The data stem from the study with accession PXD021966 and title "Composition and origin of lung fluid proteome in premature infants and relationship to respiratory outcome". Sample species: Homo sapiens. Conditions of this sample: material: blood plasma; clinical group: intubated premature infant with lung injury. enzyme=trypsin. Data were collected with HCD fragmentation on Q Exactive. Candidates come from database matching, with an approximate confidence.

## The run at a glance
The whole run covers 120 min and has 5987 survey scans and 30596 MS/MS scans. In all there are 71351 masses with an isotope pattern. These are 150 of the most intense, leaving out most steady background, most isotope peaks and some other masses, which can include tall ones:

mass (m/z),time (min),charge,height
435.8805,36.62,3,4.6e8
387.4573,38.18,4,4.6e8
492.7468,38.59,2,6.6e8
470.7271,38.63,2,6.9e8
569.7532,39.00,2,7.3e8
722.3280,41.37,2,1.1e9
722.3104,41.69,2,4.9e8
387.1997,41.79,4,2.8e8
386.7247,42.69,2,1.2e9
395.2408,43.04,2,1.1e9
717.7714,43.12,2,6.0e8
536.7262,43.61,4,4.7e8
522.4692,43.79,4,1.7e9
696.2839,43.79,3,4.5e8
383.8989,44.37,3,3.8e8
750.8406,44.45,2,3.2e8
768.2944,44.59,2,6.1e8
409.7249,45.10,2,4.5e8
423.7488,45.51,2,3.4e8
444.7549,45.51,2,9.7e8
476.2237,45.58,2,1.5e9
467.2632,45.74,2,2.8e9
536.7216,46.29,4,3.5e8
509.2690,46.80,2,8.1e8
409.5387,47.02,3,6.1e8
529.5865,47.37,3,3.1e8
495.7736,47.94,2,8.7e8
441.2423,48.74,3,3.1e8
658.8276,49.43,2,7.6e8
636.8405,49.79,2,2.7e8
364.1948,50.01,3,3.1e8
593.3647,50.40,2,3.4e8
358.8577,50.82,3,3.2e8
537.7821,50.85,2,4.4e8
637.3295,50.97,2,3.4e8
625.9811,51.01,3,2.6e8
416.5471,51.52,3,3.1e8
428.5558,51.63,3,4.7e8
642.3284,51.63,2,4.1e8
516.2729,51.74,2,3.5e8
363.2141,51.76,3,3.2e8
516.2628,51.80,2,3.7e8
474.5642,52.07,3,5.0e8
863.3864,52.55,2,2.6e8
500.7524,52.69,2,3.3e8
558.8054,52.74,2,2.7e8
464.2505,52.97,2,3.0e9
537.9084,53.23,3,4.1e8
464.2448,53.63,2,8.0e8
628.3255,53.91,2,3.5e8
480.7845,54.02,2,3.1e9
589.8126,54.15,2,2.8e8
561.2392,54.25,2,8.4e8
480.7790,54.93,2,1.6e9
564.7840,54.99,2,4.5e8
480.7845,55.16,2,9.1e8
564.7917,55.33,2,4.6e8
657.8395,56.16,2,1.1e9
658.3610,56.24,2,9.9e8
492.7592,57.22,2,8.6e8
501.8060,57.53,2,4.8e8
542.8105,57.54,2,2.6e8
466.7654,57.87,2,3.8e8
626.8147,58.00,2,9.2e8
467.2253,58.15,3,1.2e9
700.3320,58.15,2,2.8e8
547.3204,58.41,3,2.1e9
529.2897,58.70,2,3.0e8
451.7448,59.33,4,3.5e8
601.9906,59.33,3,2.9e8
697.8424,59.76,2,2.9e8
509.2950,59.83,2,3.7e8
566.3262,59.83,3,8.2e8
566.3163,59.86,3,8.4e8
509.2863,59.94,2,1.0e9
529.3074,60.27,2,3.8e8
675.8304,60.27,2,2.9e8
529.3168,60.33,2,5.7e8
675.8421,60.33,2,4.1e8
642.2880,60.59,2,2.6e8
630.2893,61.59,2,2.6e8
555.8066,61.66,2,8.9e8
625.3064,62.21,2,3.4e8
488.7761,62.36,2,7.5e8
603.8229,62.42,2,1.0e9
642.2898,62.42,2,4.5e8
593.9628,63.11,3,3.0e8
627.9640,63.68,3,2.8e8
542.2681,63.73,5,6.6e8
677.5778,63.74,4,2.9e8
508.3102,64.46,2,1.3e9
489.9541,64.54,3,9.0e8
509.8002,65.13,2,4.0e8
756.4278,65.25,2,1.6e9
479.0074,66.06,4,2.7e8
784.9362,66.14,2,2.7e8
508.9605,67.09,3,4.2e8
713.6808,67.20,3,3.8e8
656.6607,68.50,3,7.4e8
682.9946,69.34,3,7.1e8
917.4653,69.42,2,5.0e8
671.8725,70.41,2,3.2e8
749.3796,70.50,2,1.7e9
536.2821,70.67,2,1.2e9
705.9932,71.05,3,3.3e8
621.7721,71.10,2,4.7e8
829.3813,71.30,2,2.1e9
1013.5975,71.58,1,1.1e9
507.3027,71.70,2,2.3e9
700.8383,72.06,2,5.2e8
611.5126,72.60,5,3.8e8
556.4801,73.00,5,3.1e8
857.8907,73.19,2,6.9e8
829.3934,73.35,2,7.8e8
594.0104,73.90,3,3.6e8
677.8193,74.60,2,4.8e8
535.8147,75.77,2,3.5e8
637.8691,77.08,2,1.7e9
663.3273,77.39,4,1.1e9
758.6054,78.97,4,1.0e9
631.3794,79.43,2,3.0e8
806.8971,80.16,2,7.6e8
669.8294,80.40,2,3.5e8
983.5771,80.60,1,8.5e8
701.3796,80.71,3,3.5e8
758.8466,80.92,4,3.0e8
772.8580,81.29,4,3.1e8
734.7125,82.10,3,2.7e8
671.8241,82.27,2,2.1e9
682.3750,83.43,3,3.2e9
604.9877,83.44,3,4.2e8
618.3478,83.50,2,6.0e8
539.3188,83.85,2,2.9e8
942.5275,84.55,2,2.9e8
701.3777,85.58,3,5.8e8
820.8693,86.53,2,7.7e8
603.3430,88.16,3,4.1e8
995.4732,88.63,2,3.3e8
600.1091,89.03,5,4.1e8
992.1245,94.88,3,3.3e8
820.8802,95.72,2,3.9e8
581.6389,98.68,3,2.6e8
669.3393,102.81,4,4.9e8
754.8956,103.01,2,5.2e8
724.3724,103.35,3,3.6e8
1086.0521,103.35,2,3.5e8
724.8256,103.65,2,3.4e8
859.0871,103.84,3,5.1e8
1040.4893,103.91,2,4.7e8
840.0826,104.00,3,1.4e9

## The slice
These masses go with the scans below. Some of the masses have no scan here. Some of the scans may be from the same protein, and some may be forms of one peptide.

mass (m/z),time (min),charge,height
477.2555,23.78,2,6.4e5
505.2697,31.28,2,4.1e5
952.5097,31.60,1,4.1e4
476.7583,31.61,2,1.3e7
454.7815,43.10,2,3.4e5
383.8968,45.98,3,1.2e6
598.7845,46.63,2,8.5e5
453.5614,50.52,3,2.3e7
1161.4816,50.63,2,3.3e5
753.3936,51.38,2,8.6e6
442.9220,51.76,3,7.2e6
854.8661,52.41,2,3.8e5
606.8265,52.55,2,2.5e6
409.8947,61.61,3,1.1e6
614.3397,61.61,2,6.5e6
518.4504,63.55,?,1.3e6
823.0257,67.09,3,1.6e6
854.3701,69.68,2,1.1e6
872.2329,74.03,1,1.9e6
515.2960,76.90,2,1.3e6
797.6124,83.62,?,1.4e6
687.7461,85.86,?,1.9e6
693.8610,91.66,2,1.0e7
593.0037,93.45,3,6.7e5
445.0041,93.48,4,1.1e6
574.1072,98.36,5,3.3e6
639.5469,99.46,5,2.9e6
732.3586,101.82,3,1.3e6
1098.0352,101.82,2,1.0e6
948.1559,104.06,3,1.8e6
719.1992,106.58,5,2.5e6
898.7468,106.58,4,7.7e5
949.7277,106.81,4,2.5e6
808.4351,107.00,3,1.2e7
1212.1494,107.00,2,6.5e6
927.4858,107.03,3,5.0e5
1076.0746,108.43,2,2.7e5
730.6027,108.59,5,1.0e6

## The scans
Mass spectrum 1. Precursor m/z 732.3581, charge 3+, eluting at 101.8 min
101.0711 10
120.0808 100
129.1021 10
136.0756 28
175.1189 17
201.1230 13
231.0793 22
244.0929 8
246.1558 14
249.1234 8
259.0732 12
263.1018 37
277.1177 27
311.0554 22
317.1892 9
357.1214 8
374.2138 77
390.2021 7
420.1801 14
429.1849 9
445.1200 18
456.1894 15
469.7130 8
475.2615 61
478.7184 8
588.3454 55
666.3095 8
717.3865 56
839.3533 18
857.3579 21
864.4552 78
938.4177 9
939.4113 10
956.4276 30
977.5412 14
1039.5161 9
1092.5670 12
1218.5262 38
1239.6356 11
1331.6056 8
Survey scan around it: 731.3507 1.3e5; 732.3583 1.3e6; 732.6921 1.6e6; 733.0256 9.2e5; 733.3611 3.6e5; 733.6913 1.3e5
Fragment assignments: 120.0808 imm F | 175.1189 y(1)+ | 246.1558 y(2)+ | 249.1234 int. FE-CO | 263.1018 int. FD | 277.1177 int. FE | 317.1892 y(3)+ | 374.2138 y(4)+ | 390.2021 int. IFE | 475.2615 y(5)+ | 588.3454 y(6)+ | 717.3865 y(7)+ | 839.3533 b(9)-H2O+ | 857.3579 b(9)+ | 864.4552 y(8)+ | 938.4177 b(10)-H2O+ | 939.4113 b(10)-NH3+ | 956.4276 b(10)+ | 977.5412 y(9)+ | 1092.5670 y(10)+ | 1218.5262 b(12)+ | 1239.6356 y(11)+ | 1331.6056 b(13)+
Peptide call: IPESGGDNSVFDIFELTGAAR (0.99)

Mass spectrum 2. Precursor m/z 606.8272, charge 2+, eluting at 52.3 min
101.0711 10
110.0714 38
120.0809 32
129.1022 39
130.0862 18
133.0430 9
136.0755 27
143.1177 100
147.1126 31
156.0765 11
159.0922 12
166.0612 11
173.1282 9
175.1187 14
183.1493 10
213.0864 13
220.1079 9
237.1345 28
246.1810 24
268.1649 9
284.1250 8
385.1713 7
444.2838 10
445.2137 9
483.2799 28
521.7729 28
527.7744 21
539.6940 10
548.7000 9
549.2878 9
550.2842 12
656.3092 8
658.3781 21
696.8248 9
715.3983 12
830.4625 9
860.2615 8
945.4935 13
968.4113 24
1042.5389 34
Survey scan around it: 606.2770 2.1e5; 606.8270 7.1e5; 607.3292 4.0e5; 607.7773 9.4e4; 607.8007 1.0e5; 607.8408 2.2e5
Fragment assignments: no ion series assigned
Peptide call: no confident match

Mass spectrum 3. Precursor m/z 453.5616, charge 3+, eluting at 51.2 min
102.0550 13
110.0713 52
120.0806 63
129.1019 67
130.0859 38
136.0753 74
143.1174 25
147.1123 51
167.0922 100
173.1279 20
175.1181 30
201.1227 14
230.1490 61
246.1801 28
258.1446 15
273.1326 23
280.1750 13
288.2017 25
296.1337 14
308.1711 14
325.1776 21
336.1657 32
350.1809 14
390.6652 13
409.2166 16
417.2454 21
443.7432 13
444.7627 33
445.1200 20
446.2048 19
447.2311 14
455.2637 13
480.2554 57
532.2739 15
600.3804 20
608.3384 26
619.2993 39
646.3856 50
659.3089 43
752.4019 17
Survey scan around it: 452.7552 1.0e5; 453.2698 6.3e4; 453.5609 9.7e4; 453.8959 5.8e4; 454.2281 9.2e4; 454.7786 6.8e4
Fragment assignments: 102.0550 imm E | 110.0713 imm H | 136.0753 imm Y | 175.1181 y(1)+ | 288.2017 y(2)+ | 296.1337 b(2)+ | 409.2166 b(3)+ | 417.2454 y(3)+ | 480.2554 b(4)+ | 532.2739 y(4)+ | 619.2993 y(5)+
Peptide call: TH[Carbamidomethyl]LAPYSDELR (0.55); else [Carbamidomethyl]-THLAPYSDELR (0.20)
The peaks do not settle the modification site.

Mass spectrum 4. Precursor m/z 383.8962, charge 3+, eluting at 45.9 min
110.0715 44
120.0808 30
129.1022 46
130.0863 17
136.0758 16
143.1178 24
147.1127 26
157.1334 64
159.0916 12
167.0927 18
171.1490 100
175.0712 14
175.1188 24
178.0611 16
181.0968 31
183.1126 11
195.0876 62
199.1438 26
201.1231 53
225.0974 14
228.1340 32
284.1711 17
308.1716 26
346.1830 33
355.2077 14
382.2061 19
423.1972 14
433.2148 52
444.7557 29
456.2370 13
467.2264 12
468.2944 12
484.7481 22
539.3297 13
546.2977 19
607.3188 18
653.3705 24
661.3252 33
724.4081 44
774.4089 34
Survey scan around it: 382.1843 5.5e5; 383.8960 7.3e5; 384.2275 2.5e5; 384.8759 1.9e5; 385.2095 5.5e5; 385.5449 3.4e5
Fragment assignments: 110.0715 imm H | 129.1022 y(1)-H2O+ | 130.0863 y(1)-NH3+ | 147.1127 y(1)+ | 171.1490 a(2)+ | 199.1438 b(2)+ | 228.1340 int. VAG | 284.1711 y(2)+ | 355.2077 y(3)+ | 468.2944 y(4)+ | 539.3297 y(5)+ | 653.3705 y(6)+ | 724.4081 y(7)+
Peptide call: VVAGVANALAHK (0.99)

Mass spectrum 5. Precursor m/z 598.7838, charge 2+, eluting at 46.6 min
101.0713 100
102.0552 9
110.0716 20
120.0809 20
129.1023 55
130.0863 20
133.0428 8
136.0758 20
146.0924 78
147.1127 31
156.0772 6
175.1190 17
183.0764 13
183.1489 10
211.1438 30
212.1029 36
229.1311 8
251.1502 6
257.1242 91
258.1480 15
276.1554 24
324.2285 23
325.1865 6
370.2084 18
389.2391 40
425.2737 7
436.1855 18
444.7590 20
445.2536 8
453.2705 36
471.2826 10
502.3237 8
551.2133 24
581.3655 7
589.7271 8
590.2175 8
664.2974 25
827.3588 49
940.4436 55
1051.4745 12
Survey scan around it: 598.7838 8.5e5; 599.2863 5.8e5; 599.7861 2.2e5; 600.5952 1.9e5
Fragment assignments: 101.0713 a(1)+ | 102.0552 imm E | 129.1023 y(1)-H2O+ | 130.0863 y(1)-NH3+ | 133.0428 imm C(cam) | 136.0758 imm Y | 147.1127 y(1)+ | 229.1311 a(2)+ | 257.1242 b(2)+ | 258.1480 y(2)-H2O+ | 276.1554 y(2)+ | 370.2084 b(3)+ | 436.1855 y(3)+ | 551.2133 y(4)+ | 664.2974 y(5)+ | 827.3588 y(6)+ | 940.4436 y(7)+ | 1051.4745 y(8)-NH3+
Peptide call: [Carbamidomethyl]-AQLYIDC[Carbamidomethyl]EK (0.75)

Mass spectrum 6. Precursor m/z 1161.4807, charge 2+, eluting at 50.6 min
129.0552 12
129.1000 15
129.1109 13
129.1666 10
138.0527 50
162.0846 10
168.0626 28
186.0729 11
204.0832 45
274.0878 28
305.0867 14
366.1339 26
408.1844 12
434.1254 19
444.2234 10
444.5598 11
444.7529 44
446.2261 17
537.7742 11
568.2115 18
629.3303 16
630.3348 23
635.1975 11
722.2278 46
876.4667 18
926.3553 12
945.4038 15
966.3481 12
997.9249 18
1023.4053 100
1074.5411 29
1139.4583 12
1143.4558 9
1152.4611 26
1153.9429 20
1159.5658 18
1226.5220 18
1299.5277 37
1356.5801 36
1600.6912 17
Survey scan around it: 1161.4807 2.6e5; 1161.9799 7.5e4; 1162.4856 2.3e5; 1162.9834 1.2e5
Fragment assignments: 129.1000 y(1)-H2O+ | 305.0867 b(2)+ | 408.1844 y(3)+ | 434.1254 b(3)+ | 568.2115 y(4)+ | 635.1975 b(5)+ | 722.2278 b(6)+ | 926.3553 y(8)+ | 966.3481 b(8)+ | 1023.4053 y(9)+ | 1152.4611 precursor-H2O++ | 1299.5277 b(11)+ | 1356.5801 y(12)+ | 1600.6912 y(14)+
Peptide call: [Carbamidomethyl]-SC[Carbamidomethyl]ESNSPFPVHPGTAEC[Carbamidomethyl]C[Carbamidomethyl]TK (0.40)

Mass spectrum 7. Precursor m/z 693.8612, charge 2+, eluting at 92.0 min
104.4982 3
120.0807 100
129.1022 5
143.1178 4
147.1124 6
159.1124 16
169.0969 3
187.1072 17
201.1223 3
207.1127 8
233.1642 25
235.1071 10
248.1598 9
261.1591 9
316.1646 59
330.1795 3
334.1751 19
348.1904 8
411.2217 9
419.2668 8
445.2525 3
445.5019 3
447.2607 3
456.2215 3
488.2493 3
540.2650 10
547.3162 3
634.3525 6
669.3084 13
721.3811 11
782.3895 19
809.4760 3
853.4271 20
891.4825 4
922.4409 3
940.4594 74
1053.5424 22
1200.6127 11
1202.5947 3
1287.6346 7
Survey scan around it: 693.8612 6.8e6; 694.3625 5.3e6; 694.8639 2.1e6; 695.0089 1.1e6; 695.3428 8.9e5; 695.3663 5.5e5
Fragment assignments: 120.0807 imm F | 129.1022 y(1)-H2O+ | 147.1124 y(1)+ | 159.1124 a(2)+ | 169.0969 b(2)-H2O+ | 187.1072 b(2)+ | 201.1223 int. LS | 207.1127 int. SF-CO | 233.1642 int. FL-CO | 235.1071 int. SF | 248.1598 y(2)+ | 261.1591 int. FL | 316.1646 b(3)-H2O+ | 330.1795 int. SFL-H2O | 334.1751 b(3)+ | 348.1904 int. SFL | 411.2217 y(3)+ | 419.2668 a(4)+ | 447.2607 b(4)+ | 540.2650 y(4)+ | 669.3084 y(5)+ | 782.3895 y(6)+ | 853.4271 y(7)+ | 922.4409 y(8)-H2O+ | 940.4594 y(8)+ | 1053.5424 y(9)+ | 1200.6127 y(10)+ | 1287.6346 y(11)+
Peptide call: VSFLSALEEYTK (0.99)

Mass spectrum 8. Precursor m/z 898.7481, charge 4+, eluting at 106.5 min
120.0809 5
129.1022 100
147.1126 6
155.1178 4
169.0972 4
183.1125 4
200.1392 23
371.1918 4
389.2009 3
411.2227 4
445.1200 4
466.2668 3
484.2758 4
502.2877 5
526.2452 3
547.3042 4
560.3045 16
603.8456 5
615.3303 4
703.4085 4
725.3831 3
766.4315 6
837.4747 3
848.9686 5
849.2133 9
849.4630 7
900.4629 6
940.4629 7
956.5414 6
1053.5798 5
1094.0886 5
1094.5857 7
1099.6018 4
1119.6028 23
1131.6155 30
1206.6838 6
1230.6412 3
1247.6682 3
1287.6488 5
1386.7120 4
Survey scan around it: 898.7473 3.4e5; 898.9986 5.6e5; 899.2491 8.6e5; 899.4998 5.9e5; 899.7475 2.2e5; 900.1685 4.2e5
Against scan 7, the neutral mass is about 2205.26 Da heavier. Recurring here: that scan's y(1)+, y(3)+, y(8)+ and y(11)+.
Fragment assignments: 120.0809 imm F | 129.1022 y(1)-H2O+ | 147.1126 y(1)+ | 183.1125 b(2)-NH3+ | 200.1392 b(2)+ | 411.2227 y(3)+ | 703.4085 b(13)++ | 725.3831 b(7)+ | 848.9686 y(30)++++ | 849.2133 y(30)++++ isotope | 849.4630 y(30)++++ 2nd isotope | 940.4629 y(8)+ | 956.5414 y(25)+++ | 1094.0886 y(19)++ | 1094.5857 y(19)++ isotope | 1131.6155 y(30)+++ | 1287.6488 y(11)+ | 1386.7120 y(12)+
Peptide call: AKPALEDLRQGLLPVLESFKVSFLSALEEYTK (0.90)

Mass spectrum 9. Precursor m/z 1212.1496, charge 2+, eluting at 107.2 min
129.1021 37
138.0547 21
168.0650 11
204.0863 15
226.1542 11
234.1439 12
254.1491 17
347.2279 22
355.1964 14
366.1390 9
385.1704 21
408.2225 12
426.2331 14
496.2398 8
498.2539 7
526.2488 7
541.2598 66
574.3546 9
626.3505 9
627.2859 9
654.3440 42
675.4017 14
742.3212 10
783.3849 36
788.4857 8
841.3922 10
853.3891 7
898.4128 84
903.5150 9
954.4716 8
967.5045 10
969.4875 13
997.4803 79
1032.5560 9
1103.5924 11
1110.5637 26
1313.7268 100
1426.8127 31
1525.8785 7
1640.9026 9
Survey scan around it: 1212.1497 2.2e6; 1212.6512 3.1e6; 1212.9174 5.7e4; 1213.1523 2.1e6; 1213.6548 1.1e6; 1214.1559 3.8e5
Fragment assignments: 129.1021 a(1)+ | 226.1542 a(2)+ | 234.1439 y(2)+ | 254.1491 b(2)+ | 347.2279 y(3)+ | 355.1964 b(3)+ | 385.1704 int. PTAD | 408.2225 b(4)-H2O+ | 426.2331 b(4)+ | 498.2539 int. PTADL | 526.2488 int. PLAED | 541.2598 b(5)+ | 574.3546 y(5)+ | 626.3505 a(6)+ | 654.3440 b(6)+ | 675.4017 y(6)+ | 783.3849 b(7)+ | 788.4857 y(7)+ | 898.4128 b(8)+ | 903.5150 y(8)+ | 969.4875 a(9)+ | 997.4803 b(9)+ | 1032.5560 y(9)+ | 1103.5924 y(10)+ | 1110.5637 b(10)+ | 1313.7268 y(12)+ | 1426.8127 y(13)+ | 1525.8785 y(14)+ | 1640.9026 y(15)+
Peptide call: [Carbamidomethyl]-VPTADLEDVLPLAEDITNILSK (0.75)

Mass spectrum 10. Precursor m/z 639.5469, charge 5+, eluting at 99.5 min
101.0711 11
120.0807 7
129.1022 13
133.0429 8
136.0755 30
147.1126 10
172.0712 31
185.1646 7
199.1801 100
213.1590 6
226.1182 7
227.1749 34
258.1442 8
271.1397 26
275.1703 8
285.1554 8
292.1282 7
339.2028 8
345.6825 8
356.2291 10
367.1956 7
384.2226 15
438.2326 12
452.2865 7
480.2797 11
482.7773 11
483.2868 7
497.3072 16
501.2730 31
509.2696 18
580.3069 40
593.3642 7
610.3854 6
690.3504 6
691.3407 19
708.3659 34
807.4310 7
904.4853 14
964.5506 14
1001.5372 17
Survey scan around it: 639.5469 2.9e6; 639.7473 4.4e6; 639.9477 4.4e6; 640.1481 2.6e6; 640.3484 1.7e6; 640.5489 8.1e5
Fragment assignments: 101.0711 imm Q | 120.0807 imm F | 129.1022 y(1)-H2O+ | 133.0429 imm C(cam) | 136.0755 imm Y | 147.1126 y(1)+ | 172.0712 int. GN | 185.1646 int. VL-CO | 199.1801 a(2)+ | 213.1590 int. VL | 227.1749 b(2)+ | 258.1442 y(2)-NH3+ | 271.1397 int. GNV | 275.1703 y(2)+ | 285.1554 int. LGN | 292.1282 int. YQ | 384.2226 int. LGNV | 438.2326 y(3)+ | 480.2797 b(5)-NH3+ | 497.3072 b(5)+ | 501.2730 y(9)++ | 509.2696 y(4)+ | 580.3069 y(5)+ | 593.3642 b(6)-NH3+ | 610.3854 b(6)+ | 691.3407 y(6)-NH3+ | 708.3659 y(6)+ | 807.4310 y(7)+ | 904.4853 y(8)+ | 1001.5372 y(9)+
Peptide call: LLGNVLVC[Carbamidomethyl]VLAH[Carbamidomethyl]HFGKEFTPPVQAAYQK (0.15); else LLGNVLVC[Carbamidomethyl]VLAHH[Carbamidomethyl]FGKEFTPPVQAAYQK (0.15)
The peaks do not settle the modification site.

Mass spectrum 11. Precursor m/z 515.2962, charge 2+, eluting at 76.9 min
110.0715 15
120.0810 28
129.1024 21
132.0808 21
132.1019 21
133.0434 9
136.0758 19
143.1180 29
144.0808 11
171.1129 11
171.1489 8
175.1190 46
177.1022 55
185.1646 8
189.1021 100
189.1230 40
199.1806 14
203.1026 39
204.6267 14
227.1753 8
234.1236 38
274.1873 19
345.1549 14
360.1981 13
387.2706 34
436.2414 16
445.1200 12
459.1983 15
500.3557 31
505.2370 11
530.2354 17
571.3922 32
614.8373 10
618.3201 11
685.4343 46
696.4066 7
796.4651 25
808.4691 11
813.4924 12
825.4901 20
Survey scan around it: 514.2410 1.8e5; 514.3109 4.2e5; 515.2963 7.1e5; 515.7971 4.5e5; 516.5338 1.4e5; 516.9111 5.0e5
Fragment assignments: 175.1190 y(1)+ | 345.1549 b(2)+ | 459.1983 b(3)+ | 500.3557 y(4)+ | 530.2354 b(4)+ | 571.3922 y(5)+ | 685.4343 y(6)+
Peptide call: [Carbamidomethyl]-TWNAVLLR (0.65)

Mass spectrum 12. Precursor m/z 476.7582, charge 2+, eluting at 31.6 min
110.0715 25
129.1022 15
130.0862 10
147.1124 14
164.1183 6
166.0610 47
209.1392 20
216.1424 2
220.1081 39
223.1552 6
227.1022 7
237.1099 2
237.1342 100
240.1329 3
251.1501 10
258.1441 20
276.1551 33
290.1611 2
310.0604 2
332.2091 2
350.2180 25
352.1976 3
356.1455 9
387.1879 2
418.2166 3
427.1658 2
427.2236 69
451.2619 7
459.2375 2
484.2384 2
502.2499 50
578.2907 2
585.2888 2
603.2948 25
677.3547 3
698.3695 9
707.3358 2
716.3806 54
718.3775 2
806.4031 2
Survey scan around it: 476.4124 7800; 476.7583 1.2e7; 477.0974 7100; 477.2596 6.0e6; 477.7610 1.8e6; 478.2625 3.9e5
Fragment assignments: 110.0715 imm H | 129.1022 y(1)-H2O+ | 130.0862 y(1)-NH3+ | 147.1124 y(1)+ | 209.1392 a(2)+ | 223.1552 int. HL-CO | 227.1022 int. PE | 237.1342 b(2)+ | 251.1501 int. HL | 258.1441 y(2)-H2O+ | 276.1551 y(2)+ | 332.2091 b(3)-H2O+ | 350.2180 b(3)+ | 352.1976 int. HLT | 356.1455 int. PEE | 387.1879 y(3)-H2O+ | 418.2166 y(7)-H2O++ | 427.2236 y(7)++ | 451.2619 b(4)+ | 484.2384 y(4)-H2O+ | 502.2499 y(4)+ | 585.2888 y(5)-H2O+ | 603.2948 y(5)+ | 677.3547 b(6)+ | 698.3695 y(6)-H2O+ | 716.3806 y(6)+ | 806.4031 b(7)+
Peptide call: VHLTPEEK (0.99)

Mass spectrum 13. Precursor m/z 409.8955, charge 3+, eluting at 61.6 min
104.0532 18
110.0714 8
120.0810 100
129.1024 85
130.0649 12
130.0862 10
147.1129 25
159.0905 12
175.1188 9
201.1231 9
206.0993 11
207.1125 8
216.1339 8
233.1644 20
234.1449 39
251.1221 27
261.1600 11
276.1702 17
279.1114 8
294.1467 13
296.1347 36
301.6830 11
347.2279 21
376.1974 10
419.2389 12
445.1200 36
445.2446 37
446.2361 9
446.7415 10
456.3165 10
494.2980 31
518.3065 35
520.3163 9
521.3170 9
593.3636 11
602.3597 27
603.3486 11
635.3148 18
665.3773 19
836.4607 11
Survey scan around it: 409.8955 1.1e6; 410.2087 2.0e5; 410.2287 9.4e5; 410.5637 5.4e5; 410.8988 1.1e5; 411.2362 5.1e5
Fragment assignments: 110.0714 imm H | 120.0810 imm F | 129.1024 y(1)-H2O+ | 130.0862 y(1)-NH3+ | 147.1129 y(1)+ | 216.1339 y(2)-H2O+ | 234.1449 y(2)+ | 296.1347 b(2)+ | 347.2279 y(3)+ | 494.2980 y(4)+ | 593.3636 y(5)+ | 635.3148 b(5)+
Peptide call: TH[Carbamidomethyl]LPEVFLSK (0.50); else [Carbamidomethyl]-THLPEVFLSK (0.20)
The peaks do not settle the modification site.

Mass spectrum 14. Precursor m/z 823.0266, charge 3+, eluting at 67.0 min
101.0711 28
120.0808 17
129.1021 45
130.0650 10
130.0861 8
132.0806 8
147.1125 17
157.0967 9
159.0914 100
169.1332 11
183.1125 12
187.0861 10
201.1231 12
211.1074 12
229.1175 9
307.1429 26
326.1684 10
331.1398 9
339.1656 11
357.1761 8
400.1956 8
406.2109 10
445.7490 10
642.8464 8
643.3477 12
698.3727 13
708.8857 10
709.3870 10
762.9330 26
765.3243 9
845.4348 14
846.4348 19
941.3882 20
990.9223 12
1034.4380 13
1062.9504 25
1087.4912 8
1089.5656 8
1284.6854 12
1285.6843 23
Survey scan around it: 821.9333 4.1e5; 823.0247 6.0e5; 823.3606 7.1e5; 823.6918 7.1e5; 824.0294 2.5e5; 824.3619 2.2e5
Fragment assignments: 101.0711 imm Q | 129.1021 a(2)+ | 130.0861 y(1)-NH3+ | 147.1125 y(1)+ | 157.0967 b(2)+ | 159.0914 imm W | 307.1429 y(2)+ | 331.1398 int. WGS | 400.1956 b(4)+ | 406.2109 y(3)+ | 941.3882 y(15)++ | 990.9223 y(16)++ | 1034.4380 y(17)++ | 1062.9504 y(18)++
Peptide call: GVWGSVC[Carbamidomethyl]DDNWGEKEDQVVC[Carbamidomethyl]K (0.90)

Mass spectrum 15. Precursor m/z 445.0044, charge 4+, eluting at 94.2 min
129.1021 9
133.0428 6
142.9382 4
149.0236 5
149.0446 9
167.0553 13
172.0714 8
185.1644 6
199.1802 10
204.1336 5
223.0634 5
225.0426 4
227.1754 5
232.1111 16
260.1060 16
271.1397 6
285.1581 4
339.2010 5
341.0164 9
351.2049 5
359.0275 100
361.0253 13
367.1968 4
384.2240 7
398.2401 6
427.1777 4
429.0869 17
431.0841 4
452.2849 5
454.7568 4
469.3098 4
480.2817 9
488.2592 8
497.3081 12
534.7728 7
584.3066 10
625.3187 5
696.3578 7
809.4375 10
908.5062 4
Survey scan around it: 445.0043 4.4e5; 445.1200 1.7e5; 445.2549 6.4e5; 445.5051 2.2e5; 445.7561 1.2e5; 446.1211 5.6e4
Fragment assignments: 129.1021 y(1)-H2O+ | 133.0428 imm C(cam) | 199.1802 a(2)+ | 204.1336 y(2)+ | 227.1754 b(2)+ | 271.1397 int. GNV | 351.2049 y(3)+ | 384.2240 int. LGNV | 398.2401 b(4)+ | 454.7568 y(8)++ | 469.3098 a(5)+ | 480.2817 b(5)-NH3+ | 488.2592 y(4)+ | 497.3081 b(5)+ | 534.7728 y(9)++ | 584.3066 y(10)++ | 625.3187 y(5)+ | 696.3578 y(6)+ | 809.4375 y(7)+ | 908.5062 y(8)+
Peptide call: LLGNVLVC[Carbamidomethyl]VLAHHFGK (0.99)

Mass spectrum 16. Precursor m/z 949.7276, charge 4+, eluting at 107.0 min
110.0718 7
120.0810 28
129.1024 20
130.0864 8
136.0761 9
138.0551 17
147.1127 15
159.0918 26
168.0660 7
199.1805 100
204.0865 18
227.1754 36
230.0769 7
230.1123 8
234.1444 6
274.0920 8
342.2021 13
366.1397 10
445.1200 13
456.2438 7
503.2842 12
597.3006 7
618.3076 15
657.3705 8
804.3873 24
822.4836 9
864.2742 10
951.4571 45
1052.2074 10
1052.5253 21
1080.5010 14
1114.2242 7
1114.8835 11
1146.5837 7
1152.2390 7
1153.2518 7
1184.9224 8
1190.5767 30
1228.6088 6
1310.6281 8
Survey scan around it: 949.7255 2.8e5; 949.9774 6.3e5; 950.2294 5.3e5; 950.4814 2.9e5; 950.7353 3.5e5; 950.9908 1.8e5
Fragment assignments: 120.0810 imm F | 129.1024 y(1)-H2O+ | 130.0864 y(1)-NH3+ | 147.1127 y(1)+ | 159.0918 imm W | 199.1805 a(2)+ | 227.1754 b(2)+ | 230.0769 int. DN | 230.1123 int. TQ | 342.2021 b(3)+ | 456.2438 b(4)+ | 503.2842 y(4)+ | 618.3076 y(5)+ | 804.3873 y(6)+ | 951.4571 y(7)+ | 1052.5253 b(18)-NH3++ | 1080.5010 y(8)+ | 1114.2242 y(28)+++ | 1152.2390 y(29)+++ | 1190.5767 y(30)+++
Peptide call: LLDNWDSVTSTFSKLREQLGPVTQEFWDNLEK (0.90)

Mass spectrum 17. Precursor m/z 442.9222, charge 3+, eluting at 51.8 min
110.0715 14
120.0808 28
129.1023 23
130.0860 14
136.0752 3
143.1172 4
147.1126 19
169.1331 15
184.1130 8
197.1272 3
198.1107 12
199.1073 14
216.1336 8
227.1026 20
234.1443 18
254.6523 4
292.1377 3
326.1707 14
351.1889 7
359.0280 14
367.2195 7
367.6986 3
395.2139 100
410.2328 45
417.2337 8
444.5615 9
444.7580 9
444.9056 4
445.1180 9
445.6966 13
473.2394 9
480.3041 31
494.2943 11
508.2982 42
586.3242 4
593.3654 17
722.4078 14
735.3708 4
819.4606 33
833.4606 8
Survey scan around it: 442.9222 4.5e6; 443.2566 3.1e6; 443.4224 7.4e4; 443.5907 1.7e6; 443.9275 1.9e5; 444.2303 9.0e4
Fragment assignments: 110.0715 imm H | 120.0808 imm F | 129.1023 y(1)-H2O+ | 130.0860 y(1)-NH3+ | 147.1126 y(1)+ | 198.1107 b(3)++ | 199.1073 int. PE-CO | 216.1336 y(2)-H2O+ | 227.1026 int. PE | 234.1443 y(2)+ | 254.6523 b(4)++ | 326.1707 int. PEV | 367.2195 a(3)+ | 367.6986 b(6)++ | 395.2139 b(3)+ | 410.2328 y(7)++ | 417.2337 b(7)++ | 473.2394 int. PEVF | 480.3041 a(4)+ | 494.2943 y(4)+ | 508.2982 b(4)+ | 586.3242 int. PEVFL | 593.3654 y(5)+ | 722.4078 y(6)+ | 819.4606 y(7)+ | 833.4606 b(7)+
Peptide call: RTHLPEVFLSK (0.99)

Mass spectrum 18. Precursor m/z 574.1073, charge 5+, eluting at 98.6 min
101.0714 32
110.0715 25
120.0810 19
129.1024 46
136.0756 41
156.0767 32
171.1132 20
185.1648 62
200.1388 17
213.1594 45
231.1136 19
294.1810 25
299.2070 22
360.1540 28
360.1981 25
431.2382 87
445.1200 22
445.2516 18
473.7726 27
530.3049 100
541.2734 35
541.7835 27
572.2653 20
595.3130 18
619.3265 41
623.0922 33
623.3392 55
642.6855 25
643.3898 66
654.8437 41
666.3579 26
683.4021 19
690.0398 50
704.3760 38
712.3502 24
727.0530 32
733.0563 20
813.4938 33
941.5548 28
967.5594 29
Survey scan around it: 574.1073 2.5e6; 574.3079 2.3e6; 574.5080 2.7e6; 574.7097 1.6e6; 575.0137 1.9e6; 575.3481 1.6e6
Fragment assignments: 101.0714 imm Q | 110.0715 imm H | 120.0810 imm F | 136.0756 imm Y | 156.0767 y(1)+ | 294.1810 int. PPV | 360.1540 b(3)-H2O+ | 541.2734 y(9)++ | 572.2653 b(5)+ | 619.3265 y(11)++ | 642.6855 y(17)+++ | 654.8437 y(12)++ | 666.3579 y(18)+++ | 690.0398 y(19)+++ | 704.3760 y(13)++ | 712.3502 y(5)+
Peptide call: EFTPPVQAAYQKVVAGVANALAH[Carbamidomethyl]KYH (0.30)

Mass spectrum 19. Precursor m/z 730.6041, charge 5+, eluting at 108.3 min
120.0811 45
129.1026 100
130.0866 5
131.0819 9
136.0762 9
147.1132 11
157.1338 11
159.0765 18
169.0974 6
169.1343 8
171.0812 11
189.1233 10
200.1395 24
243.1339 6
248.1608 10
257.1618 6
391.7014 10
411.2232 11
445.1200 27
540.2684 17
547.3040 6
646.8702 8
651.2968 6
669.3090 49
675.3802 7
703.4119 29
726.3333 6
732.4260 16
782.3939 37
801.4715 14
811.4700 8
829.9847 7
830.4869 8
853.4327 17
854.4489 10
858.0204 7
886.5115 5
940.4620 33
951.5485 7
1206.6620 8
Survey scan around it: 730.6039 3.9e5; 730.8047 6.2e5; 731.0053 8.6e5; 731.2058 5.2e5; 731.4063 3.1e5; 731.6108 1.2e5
Fragment assignments: no ion series assigned
Peptide call: no peptide assigned

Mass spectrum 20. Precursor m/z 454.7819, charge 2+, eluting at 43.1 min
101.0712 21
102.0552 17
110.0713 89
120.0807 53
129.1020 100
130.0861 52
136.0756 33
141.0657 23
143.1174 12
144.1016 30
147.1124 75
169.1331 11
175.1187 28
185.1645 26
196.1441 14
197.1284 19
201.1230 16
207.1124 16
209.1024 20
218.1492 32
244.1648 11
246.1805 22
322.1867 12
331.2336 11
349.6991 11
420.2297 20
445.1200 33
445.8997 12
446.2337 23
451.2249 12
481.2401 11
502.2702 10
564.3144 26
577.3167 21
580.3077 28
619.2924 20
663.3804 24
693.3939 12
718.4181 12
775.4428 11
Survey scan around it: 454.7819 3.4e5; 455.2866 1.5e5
Fragment assignments: 102.0552 imm E | 110.0713 imm H | 129.1020 y(1)-H2O+ | 130.0861 y(1)-NH3+ | 147.1124 y(1)+ | 209.1024 b(2)+ | 246.1805 y(2)+ | 451.2249 b(4)+ | 564.3144 b(5)+ | 663.3804 b(6)+
Peptide call: HAELIVVK (0.98)

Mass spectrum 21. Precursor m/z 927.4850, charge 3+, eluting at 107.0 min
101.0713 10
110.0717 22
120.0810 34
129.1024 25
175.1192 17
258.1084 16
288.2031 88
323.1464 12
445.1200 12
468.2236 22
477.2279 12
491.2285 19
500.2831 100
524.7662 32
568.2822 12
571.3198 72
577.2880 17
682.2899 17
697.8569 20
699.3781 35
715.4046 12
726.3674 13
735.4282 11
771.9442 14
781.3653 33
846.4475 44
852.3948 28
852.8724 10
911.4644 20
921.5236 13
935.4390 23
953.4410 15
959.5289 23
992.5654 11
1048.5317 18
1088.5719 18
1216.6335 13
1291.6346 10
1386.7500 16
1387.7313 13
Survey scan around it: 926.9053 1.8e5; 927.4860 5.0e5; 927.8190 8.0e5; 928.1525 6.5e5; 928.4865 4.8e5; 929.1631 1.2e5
Fragment assignments: 101.0713 imm Q | 110.0717 imm H | 120.0810 imm F | 175.1192 y(1)+ | 258.1084 int. QE | 288.2031 y(2)+ | 323.1464 b(2)+ | 468.2236 b(8)-H2O++ | 477.2279 b(8)++ | 500.2831 y(4)+ | 524.7662 b(9)-H2O++ | 568.2822 b(10)-H2O++ | 571.3198 y(5)+ | 577.2880 b(10)++ | 682.2899 b(5)+ | 697.8569 b(12)++ | 699.3781 y(6)+ | 726.3674 b(13)++ | 781.3653 b(6)+ | 846.4475 y(7)+ | 852.3948 b(7)+ | 911.4644 b(16)++ | 935.4390 b(8)-H2O+ | 953.4410 b(8)+ | 959.5289 y(8)+ | 1048.5317 b(9)-H2O+ | 1088.5719 y(9)+ | 1216.6335 y(10)+ | 1386.7500 y(12)+
Peptide call: H[Carbamidomethyl]QMDLVATLSQLGLQELFQAPDLR (0.60); else [Carbamidomethyl]-HQMDLVATLSQLGLQELFQAPDLR (0.10)
The peaks do not settle the modification site.

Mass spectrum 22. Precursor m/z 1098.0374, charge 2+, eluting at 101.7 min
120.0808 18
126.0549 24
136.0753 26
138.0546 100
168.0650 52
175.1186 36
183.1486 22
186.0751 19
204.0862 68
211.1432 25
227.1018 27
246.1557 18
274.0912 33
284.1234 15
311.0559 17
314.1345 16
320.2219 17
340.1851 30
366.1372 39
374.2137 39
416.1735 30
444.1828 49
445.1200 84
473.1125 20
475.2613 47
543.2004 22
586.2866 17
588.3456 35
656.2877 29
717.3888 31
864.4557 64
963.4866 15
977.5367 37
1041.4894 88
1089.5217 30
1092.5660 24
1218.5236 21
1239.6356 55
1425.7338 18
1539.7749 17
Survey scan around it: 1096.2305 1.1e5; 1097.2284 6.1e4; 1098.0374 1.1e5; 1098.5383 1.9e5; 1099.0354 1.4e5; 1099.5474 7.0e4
The same neutral mass as scan 1, in a different charge state and at about the same time. The peaks in common include that scan's y(4)+, y(5)+, y(6)+, y(7)+, y(8)+, y(9)+, y(10)+ and y(11)+.
Fragment assignments: 120.0808 imm F | 175.1186 y(1)+ | 183.1486 a(2)+ | 211.1432 b(2)+ | 227.1018 int. PE | 246.1557 y(2)+ | 314.1345 int. PES | 340.1851 b(3)+ | 374.2137 y(4)+ | 416.1735 int. DNSV | 475.2613 y(5)+ | 543.2004 int. PESGGD | 588.3456 y(6)+ | 656.2877 b(7)+ | 717.3888 y(7)+ | 864.4557 y(8)+ | 977.5367 y(9)+ | 1041.4894 y(20)++ | 1089.5217 precursor-NH3++ | 1092.5660 y(10)+ | 1218.5236 b(12)+ | 1239.6356 y(11)+ | 1425.7338 y(13)+ | 1539.7749 y(14)+
Peptide call: IPESGGDNSVFDIFELTGAAR (0.99)

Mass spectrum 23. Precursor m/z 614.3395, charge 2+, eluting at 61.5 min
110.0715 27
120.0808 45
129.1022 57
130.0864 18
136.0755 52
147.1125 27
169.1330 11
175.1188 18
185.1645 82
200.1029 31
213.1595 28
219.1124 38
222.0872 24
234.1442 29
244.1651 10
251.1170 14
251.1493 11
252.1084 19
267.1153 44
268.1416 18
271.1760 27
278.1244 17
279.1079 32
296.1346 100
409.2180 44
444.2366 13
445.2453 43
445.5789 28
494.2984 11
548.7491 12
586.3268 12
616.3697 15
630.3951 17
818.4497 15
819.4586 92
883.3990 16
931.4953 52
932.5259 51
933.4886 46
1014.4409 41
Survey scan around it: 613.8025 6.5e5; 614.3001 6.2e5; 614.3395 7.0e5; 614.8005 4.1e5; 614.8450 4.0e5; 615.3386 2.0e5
Fragment assignments: 110.0715 imm H | 120.0808 imm F | 129.1022 y(1)-H2O+ | 130.0864 y(1)-NH3+ | 147.1125 y(1)+ | 234.1442 y(2)+ | 268.1416 a(2)+ | 278.1244 b(2)-H2O+ | 296.1346 b(2)+ | 409.2180 b(3)+ | 494.2984 y(4)+ | 819.4586 y(7)+
Peptide call: TH[Carbamidomethyl]LPEVFLSK (0.40); else [Carbamidomethyl]-THLPEVFLSK (0.35)
The peaks do not settle the modification site.

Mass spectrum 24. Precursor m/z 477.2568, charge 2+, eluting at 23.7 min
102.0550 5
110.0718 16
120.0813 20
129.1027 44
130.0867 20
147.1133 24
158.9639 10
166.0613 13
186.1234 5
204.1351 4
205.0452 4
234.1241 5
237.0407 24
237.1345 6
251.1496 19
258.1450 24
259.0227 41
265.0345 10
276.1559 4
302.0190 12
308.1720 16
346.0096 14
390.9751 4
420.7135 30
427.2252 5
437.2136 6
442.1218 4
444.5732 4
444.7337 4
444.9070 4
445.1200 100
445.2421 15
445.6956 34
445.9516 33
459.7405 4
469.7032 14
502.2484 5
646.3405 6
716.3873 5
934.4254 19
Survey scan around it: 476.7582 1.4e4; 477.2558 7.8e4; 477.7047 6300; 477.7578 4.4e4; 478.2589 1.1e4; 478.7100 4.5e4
Fragment assignments: 102.0550 imm E | 110.0718 imm H | 129.1027 y(1)-H2O+ | 130.0867 y(1)-NH3+ | 147.1133 y(1)+ | 258.1450 y(2)-H2O+ | 276.1559 y(2)+ | 308.1720 b(2)+ | 420.7135 y(6)++ | 437.2136 b(3)+ | 646.3405 y(5)+
Peptide call: LH[Carbamidomethyl]ELQEK (0.55)

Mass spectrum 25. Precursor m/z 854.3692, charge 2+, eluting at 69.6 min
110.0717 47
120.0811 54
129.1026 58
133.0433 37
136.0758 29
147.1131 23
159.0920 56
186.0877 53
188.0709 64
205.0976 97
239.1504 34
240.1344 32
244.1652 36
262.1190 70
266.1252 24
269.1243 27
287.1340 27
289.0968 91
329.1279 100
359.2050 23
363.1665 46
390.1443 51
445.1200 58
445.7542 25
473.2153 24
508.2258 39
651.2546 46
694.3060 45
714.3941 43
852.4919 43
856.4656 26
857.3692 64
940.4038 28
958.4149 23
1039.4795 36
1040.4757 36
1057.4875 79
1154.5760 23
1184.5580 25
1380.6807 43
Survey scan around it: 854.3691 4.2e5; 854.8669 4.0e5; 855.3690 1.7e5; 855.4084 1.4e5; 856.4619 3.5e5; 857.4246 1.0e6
Fragment assignments: 110.0717 imm H | 133.0433 imm C(cam) | 136.0758 imm Y | 159.0920 imm W | 205.0976 y(1)+ | 262.1190 y(2)+ | 266.1252 b(2)+ | 269.1243 int. QTG-H2O | 287.1340 int. QTG | 289.0968 int. C[Carbamidomethyl]Q | 363.1665 y(3)+ | 390.1443 int. C[Carbamidomethyl]QT | 473.2153 y(4)-H2O+ | 508.2258 b(4)+ | 651.2546 y(5)+ | 694.3060 b(5)+ | 857.3692 b(6)+ | 940.4038 b(7)-H2O+ | 958.4149 b(7)+ | 1039.4795 b(8)-H2O+ | 1040.4757 b(8)-H2O+ isotope | 1057.4875 b(8)+
Peptide call: HQNQWYTVC[Carbamidomethyl]QTGW (0.99)

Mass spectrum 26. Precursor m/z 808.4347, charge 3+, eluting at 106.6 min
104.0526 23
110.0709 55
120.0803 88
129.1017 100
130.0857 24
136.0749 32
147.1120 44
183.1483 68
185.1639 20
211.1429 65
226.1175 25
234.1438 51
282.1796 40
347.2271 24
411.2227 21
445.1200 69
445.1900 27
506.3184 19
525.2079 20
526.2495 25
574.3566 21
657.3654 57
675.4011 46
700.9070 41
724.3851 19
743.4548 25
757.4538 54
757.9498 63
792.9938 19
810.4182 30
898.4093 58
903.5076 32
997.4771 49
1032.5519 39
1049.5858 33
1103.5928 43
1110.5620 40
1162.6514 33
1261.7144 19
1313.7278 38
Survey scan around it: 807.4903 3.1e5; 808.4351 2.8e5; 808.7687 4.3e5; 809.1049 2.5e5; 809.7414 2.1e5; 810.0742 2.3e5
Fragment assignments: 129.1017 a(1)+ | 130.0857 y(1)-NH3+ | 147.1120 y(1)+ | 183.1483 int. LP-CO | 211.1429 int. LP | 234.1438 y(2)+ | 282.1796 int. PLA | 347.2271 y(3)+ | 411.2227 int. PLAE | 526.2495 int. PLAED | 574.3566 y(5)+ | 657.3654 y(12)++ | 675.4011 y(6)+ | 898.4093 b(8)+ | 903.5076 y(8)+ | 997.4771 b(9)+ | 1032.5519 y(9)+ | 1103.5928 y(10)+ | 1110.5620 b(10)+ | 1313.7278 y(12)+
Peptide call: [Carbamidomethyl]-VPTADLEDVLPLAEDITNILSK (0.30); else VPTADLE[Carbamidomethyl]DVLPLAEDITNILSK (0.20); else VPTADLED[Carbamidomethyl]VLPLAEDITNILSK (0.10); else VPTAD[Carbamidomethyl]LEDVLPLAEDITNILSK (0.10)
The peaks do not settle the modification site.

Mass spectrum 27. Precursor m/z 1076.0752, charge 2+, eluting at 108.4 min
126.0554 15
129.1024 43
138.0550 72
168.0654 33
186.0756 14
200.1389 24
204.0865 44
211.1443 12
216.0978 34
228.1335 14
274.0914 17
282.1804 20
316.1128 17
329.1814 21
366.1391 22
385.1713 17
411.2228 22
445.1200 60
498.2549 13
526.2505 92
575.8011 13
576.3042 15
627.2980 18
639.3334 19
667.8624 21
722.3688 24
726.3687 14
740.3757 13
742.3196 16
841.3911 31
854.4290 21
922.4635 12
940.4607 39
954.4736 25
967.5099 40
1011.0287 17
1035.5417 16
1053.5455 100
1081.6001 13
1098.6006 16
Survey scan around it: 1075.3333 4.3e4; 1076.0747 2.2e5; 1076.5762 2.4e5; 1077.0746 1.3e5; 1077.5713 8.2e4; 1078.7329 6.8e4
Fragment assignments: 282.1804 int. PLA | 316.1128 int. AED | 329.1814 int. ITN | 385.1713 int. PTAD | 411.2228 int. PLAE | 498.2549 int. PTADL | 526.2505 int. PLAED | 627.2980 int. PTADLE | 639.3334 int. PLAEDI | 726.3687 b(7)+ | 841.3911 b(8)+ | 940.4607 b(9)+ | 1035.5417 b(10)-H2O+ | 1053.5455 b(10)+ | 1098.6006 y(10)+
Peptide call: VPTADLEDVLPLAEDITNIL (0.60)

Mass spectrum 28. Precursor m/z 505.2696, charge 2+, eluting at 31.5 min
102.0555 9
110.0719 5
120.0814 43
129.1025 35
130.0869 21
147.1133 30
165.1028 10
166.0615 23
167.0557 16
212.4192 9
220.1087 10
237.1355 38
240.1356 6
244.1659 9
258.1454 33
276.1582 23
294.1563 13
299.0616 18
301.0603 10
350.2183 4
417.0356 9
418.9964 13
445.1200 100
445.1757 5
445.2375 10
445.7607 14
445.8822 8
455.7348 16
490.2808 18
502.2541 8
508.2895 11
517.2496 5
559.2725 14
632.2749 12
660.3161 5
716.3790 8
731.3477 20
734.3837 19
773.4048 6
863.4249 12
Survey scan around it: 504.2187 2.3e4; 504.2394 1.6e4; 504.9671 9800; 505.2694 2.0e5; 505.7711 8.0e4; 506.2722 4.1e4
Against scan 12, the neutral mass is about 57.02 Da heavier. Shared peaks include scan 12's b(2)+, b(3)+, y(1)+ and y(2)+. Moved by the same mass: scan 12's b(6)+ to 734.3837, b(7)+ to 863.4249, y(4)+ to 559.2725, y(5)+ to 660.3161, y(6)+ to 773.4048.
Fragment assignments: 102.0555 imm E | 110.0719 imm H | 129.1025 y(1)-H2O+ | 130.0869 y(1)-NH3+ | 147.1133 y(1)+ | 237.1355 b(2)+ | 258.1454 y(2)-H2O+ | 276.1582 y(2)+ | 350.2183 b(3)+ | 455.7348 y(7)++ | 559.2725 y(4)+ | 660.3161 y(5)+ | 716.3790 b(6)-H2O+ | 734.3837 b(6)+ | 773.4048 y(6)+ | 863.4249 b(7)+
Peptide call: VHLTPE[Carbamidomethyl]EK (0.60)

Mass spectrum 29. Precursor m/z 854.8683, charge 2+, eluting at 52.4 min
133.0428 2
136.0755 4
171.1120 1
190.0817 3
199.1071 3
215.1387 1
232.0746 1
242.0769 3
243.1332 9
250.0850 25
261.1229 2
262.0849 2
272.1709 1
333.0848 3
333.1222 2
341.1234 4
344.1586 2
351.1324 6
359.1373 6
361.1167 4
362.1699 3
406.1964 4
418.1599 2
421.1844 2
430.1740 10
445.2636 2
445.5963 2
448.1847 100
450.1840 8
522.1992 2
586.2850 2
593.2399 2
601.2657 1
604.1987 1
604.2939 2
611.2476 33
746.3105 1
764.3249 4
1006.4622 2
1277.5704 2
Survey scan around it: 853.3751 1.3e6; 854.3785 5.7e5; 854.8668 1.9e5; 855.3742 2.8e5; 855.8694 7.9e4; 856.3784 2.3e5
Fragment assignments: 133.0428 imm C(cam) | 333.0848 b(2)+ | 421.1844 y(3)+ | 604.1987 b(5)+ | 1006.4622 y(8)+ | 1277.5704 y(11)+
Peptide call: [Carbamidomethyl]-DC[Carbamidomethyl]VGDVTENQIC[Carbamidomethyl]NK (0.35)

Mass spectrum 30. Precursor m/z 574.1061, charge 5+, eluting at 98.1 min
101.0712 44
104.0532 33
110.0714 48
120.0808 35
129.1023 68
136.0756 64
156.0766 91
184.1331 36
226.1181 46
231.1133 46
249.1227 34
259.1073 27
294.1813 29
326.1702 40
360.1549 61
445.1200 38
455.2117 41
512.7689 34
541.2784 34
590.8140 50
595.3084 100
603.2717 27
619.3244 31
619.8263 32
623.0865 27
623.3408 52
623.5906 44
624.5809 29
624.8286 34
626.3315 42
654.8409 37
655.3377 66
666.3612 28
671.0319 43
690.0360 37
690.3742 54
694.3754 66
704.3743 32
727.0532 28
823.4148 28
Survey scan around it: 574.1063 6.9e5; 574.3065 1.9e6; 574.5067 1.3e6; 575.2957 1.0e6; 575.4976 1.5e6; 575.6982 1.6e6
Fragment assignments: no ion series assigned
Peptide call: unidentified

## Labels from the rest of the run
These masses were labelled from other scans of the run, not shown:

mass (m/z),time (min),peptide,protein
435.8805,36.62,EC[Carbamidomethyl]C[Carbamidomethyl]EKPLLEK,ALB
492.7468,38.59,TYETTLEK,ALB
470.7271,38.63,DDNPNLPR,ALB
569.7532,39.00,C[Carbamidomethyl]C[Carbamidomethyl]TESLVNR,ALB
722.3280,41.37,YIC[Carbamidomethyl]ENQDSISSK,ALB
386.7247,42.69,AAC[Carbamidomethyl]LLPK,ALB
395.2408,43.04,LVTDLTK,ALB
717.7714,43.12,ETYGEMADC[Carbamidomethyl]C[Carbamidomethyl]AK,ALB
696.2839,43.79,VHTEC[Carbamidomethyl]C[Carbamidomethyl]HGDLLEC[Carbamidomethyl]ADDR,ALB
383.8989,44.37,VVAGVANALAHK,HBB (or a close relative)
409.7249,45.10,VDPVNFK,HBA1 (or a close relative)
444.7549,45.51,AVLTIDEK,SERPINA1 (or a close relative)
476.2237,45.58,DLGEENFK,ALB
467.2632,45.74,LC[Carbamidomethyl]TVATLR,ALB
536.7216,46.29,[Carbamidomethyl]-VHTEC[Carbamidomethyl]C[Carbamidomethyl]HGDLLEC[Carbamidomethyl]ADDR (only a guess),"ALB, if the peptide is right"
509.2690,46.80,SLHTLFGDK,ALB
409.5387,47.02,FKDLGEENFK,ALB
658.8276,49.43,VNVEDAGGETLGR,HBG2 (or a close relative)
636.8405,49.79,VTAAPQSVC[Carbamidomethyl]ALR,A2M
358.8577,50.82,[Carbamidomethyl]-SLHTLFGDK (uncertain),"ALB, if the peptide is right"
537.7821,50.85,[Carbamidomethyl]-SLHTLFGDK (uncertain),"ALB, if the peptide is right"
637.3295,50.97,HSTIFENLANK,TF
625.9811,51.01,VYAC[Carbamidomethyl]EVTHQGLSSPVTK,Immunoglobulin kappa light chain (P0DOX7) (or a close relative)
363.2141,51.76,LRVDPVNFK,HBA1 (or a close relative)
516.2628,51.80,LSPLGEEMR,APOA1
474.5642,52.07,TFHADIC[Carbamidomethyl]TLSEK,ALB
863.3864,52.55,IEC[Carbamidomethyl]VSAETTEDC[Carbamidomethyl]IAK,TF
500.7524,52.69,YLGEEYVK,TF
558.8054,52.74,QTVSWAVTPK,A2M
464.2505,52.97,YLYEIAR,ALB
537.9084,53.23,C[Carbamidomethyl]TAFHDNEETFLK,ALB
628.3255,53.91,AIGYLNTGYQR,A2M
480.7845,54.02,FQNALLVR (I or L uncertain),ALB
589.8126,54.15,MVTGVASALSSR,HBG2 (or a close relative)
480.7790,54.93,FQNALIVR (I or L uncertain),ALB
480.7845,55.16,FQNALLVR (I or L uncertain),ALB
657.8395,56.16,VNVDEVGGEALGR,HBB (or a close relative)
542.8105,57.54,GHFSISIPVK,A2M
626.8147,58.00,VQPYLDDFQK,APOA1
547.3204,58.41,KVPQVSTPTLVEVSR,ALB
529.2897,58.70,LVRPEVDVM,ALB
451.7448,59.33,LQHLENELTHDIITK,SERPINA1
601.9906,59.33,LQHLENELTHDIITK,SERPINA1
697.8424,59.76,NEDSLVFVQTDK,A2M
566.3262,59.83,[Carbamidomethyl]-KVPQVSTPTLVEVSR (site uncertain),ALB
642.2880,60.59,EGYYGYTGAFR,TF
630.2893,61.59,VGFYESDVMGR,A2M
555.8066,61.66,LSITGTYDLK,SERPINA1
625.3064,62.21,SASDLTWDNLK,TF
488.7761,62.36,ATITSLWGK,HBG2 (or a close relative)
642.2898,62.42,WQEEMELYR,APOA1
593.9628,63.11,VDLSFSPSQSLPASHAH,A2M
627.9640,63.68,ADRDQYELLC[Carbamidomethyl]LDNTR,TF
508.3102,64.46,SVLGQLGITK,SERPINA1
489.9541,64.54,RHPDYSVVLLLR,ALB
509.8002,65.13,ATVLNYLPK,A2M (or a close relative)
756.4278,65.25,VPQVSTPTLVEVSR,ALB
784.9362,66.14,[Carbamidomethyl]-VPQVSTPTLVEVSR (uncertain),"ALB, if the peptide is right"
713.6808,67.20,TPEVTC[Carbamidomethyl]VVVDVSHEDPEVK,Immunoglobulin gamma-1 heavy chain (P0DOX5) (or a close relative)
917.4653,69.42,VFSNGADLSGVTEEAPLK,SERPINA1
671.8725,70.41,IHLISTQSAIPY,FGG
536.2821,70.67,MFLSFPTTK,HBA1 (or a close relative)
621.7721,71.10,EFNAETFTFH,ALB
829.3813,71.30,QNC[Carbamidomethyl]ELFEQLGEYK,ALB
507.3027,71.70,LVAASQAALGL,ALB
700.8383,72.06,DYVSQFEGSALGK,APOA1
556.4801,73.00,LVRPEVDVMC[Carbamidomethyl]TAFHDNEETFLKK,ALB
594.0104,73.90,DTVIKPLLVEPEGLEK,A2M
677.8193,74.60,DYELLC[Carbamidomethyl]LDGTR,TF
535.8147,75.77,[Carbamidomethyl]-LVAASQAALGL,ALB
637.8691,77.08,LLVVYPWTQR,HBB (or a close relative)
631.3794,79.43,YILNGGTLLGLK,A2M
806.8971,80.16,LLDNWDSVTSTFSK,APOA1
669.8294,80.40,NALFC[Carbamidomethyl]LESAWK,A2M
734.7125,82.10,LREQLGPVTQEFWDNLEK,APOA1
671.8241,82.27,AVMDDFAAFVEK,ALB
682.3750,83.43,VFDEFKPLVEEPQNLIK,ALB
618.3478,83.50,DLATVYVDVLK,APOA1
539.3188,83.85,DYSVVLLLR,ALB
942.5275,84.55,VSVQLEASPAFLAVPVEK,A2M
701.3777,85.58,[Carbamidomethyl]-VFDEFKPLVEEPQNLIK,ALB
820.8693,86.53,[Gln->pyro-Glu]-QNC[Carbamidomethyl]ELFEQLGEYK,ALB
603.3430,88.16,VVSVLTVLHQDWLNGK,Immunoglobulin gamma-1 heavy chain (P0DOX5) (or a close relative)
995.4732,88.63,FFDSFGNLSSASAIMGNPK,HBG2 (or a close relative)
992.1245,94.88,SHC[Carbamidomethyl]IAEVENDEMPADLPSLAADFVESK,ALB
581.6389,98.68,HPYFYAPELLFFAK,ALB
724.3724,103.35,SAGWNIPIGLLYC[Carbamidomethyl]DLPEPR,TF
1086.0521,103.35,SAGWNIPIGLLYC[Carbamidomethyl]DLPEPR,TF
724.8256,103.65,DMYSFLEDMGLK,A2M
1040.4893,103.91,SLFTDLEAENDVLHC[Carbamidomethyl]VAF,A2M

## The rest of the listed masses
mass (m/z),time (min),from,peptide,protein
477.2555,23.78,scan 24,LH[Carbamidomethyl]ELQEK (uncertain),"APOA1, if the peptide is right"
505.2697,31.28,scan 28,VHLTPE[Carbamidomethyl]EK (uncertain),"HBB (or a close relative), if the peptide is right"
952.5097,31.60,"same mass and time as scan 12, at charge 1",VHLTPEEK,HBB (or a close relative)
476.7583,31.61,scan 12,VHLTPEEK,HBB (or a close relative)
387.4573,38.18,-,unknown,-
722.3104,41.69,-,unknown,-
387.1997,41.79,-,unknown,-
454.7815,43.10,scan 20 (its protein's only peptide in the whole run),HAELIVVK,PCDH12 (rests on one peptide)
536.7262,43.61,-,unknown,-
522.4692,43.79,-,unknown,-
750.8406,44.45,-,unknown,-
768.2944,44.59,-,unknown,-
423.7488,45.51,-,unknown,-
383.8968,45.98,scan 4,VVAGVANALAHK,HBB (or a close relative)
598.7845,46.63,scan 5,[Carbamidomethyl]-AQLYIDC[Carbamidomethyl]EK (uncertain),"THBS1, if the peptide is right"
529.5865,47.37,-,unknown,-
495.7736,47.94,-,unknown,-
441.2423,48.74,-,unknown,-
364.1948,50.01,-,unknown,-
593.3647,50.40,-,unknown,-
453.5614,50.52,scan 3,TH[Carbamidomethyl]LAPYSDELR (uncertain),"APOA1, if the peptide is right"
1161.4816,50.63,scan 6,[Carbamidomethyl]-SC[Carbamidomethyl]ESNSPFPVHPGTAEC[Carbamidomethyl]C[Carbamidomethyl]TK (only a guess),"GC, if the peptide is right"
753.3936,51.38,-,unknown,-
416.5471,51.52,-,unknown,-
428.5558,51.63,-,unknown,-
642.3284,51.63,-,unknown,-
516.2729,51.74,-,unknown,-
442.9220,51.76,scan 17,RTHLPEVFLSK,GC
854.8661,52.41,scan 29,[Carbamidomethyl]-DC[Carbamidomethyl]VGDVTENQIC[Carbamidomethyl]NK (only a guess),"THBS1, if the peptide is right"
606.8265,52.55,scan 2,unknown,-
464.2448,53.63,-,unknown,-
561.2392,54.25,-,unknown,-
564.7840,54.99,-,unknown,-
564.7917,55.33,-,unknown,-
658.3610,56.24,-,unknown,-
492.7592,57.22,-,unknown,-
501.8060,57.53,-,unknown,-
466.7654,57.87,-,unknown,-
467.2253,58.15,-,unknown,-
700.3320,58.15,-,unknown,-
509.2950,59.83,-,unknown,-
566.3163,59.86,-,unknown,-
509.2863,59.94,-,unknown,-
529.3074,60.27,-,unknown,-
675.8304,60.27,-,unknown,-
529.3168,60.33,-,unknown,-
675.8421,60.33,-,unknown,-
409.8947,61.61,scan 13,TH[Carbamidomethyl]LPEVFLSK (uncertain),"GC, if the peptide is right"
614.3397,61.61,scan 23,TH[Carbamidomethyl]LPEVFLSK (only a guess),"GC, if the peptide is right"
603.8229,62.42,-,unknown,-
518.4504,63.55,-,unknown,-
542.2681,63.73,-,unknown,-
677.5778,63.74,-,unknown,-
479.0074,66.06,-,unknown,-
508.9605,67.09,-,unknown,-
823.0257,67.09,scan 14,GVWGSVC[Carbamidomethyl]DDNWGEKEDQVVC[Carbamidomethyl]K,CD5L
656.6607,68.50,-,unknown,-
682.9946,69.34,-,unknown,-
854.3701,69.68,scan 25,HQNQWYTVC[Carbamidomethyl]QTGW,CD5L
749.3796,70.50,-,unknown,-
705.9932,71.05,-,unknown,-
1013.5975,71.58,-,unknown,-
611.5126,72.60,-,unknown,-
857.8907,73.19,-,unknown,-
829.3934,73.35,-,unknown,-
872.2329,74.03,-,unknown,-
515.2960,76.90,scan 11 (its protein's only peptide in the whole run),[Carbamidomethyl]-TWNAVLLR (uncertain),"GALE, if the peptide is right (rests on one peptide)"
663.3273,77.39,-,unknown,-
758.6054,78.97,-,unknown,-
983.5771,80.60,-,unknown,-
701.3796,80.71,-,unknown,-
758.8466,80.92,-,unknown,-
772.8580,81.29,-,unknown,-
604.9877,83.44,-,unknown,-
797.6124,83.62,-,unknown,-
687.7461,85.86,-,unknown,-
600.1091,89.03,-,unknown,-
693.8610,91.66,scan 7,VSFLSALEEYTK,APOA1
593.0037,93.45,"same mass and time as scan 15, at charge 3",LLGNVLVC[Carbamidomethyl]VLAHHFGK,HBB (or a close relative)
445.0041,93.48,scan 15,LLGNVLVC[Carbamidomethyl]VLAHHFGK,HBB (or a close relative)
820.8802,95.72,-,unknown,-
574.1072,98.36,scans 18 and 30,EFTPPVQAAYQKVVAGVANALAH[Carbamidomethyl]KYH (only a guess),"HBB (or a close relative), if the peptide is right"
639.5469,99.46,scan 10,LLGNVLVC[Carbamidomethyl]VLAH[Carbamidomethyl]HFGKEFTPPVQAAYQK (only a guess),"HBB (or a close relative), if the peptide is right"
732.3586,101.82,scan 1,IPESGGDNSVFDIFELTGAAR,THBS1
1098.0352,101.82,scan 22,IPESGGDNSVFDIFELTGAAR,THBS1
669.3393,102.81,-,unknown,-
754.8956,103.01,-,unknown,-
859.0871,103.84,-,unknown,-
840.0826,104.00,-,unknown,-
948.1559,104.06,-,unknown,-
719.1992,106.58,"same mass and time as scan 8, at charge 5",AKPALEDLRQGLLPVLESFKVSFLSALEEYTK,APOA1
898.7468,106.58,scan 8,AKPALEDLRQGLLPVLESFKVSFLSALEEYTK,APOA1
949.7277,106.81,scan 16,LLDNWDSVTSTFSKLREQLGPVTQEFWDNLEK,APOA1
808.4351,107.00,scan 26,[Carbamidomethyl]-VPTADLEDVLPLAEDITNILSK (only a guess),"GC, if the peptide is right"
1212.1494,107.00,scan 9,[Carbamidomethyl]-VPTADLEDVLPLAEDITNILSK (uncertain),"GC, if the peptide is right"
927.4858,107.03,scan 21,H[Carbamidomethyl]QMDLVATLSQLGLQELFQAPDLR (uncertain),"SERPINF2, if the peptide is right"
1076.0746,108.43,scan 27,VPTADLEDVLPLAEDITNIL (uncertain),"GC, if the peptide is right"
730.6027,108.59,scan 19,unknown,-

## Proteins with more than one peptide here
- Scans 4, 12 and 15: 3 peptides of Hemoglobin subunit beta (HBB, P68871). These scans cover residues 2-9, 106-121 and 134-145 of its 147 residues. 2 of the peptides could also come from a close relative. Scans 10, 18 and 28 may belong here too.
- Scans 7, 8 and 16: 3 peptides of Apolipoprotein A-I (APOA1, P02647). These scans cover residues 70-101 and 231-262 of its 267 residues. Scans 3 and 24 may belong here too.
- Scans 14 and 25: 2 peptides of CD5 antigen-like (CD5L, O43866). These scans cover residues 155-167 and 263-283 of its 347 residues.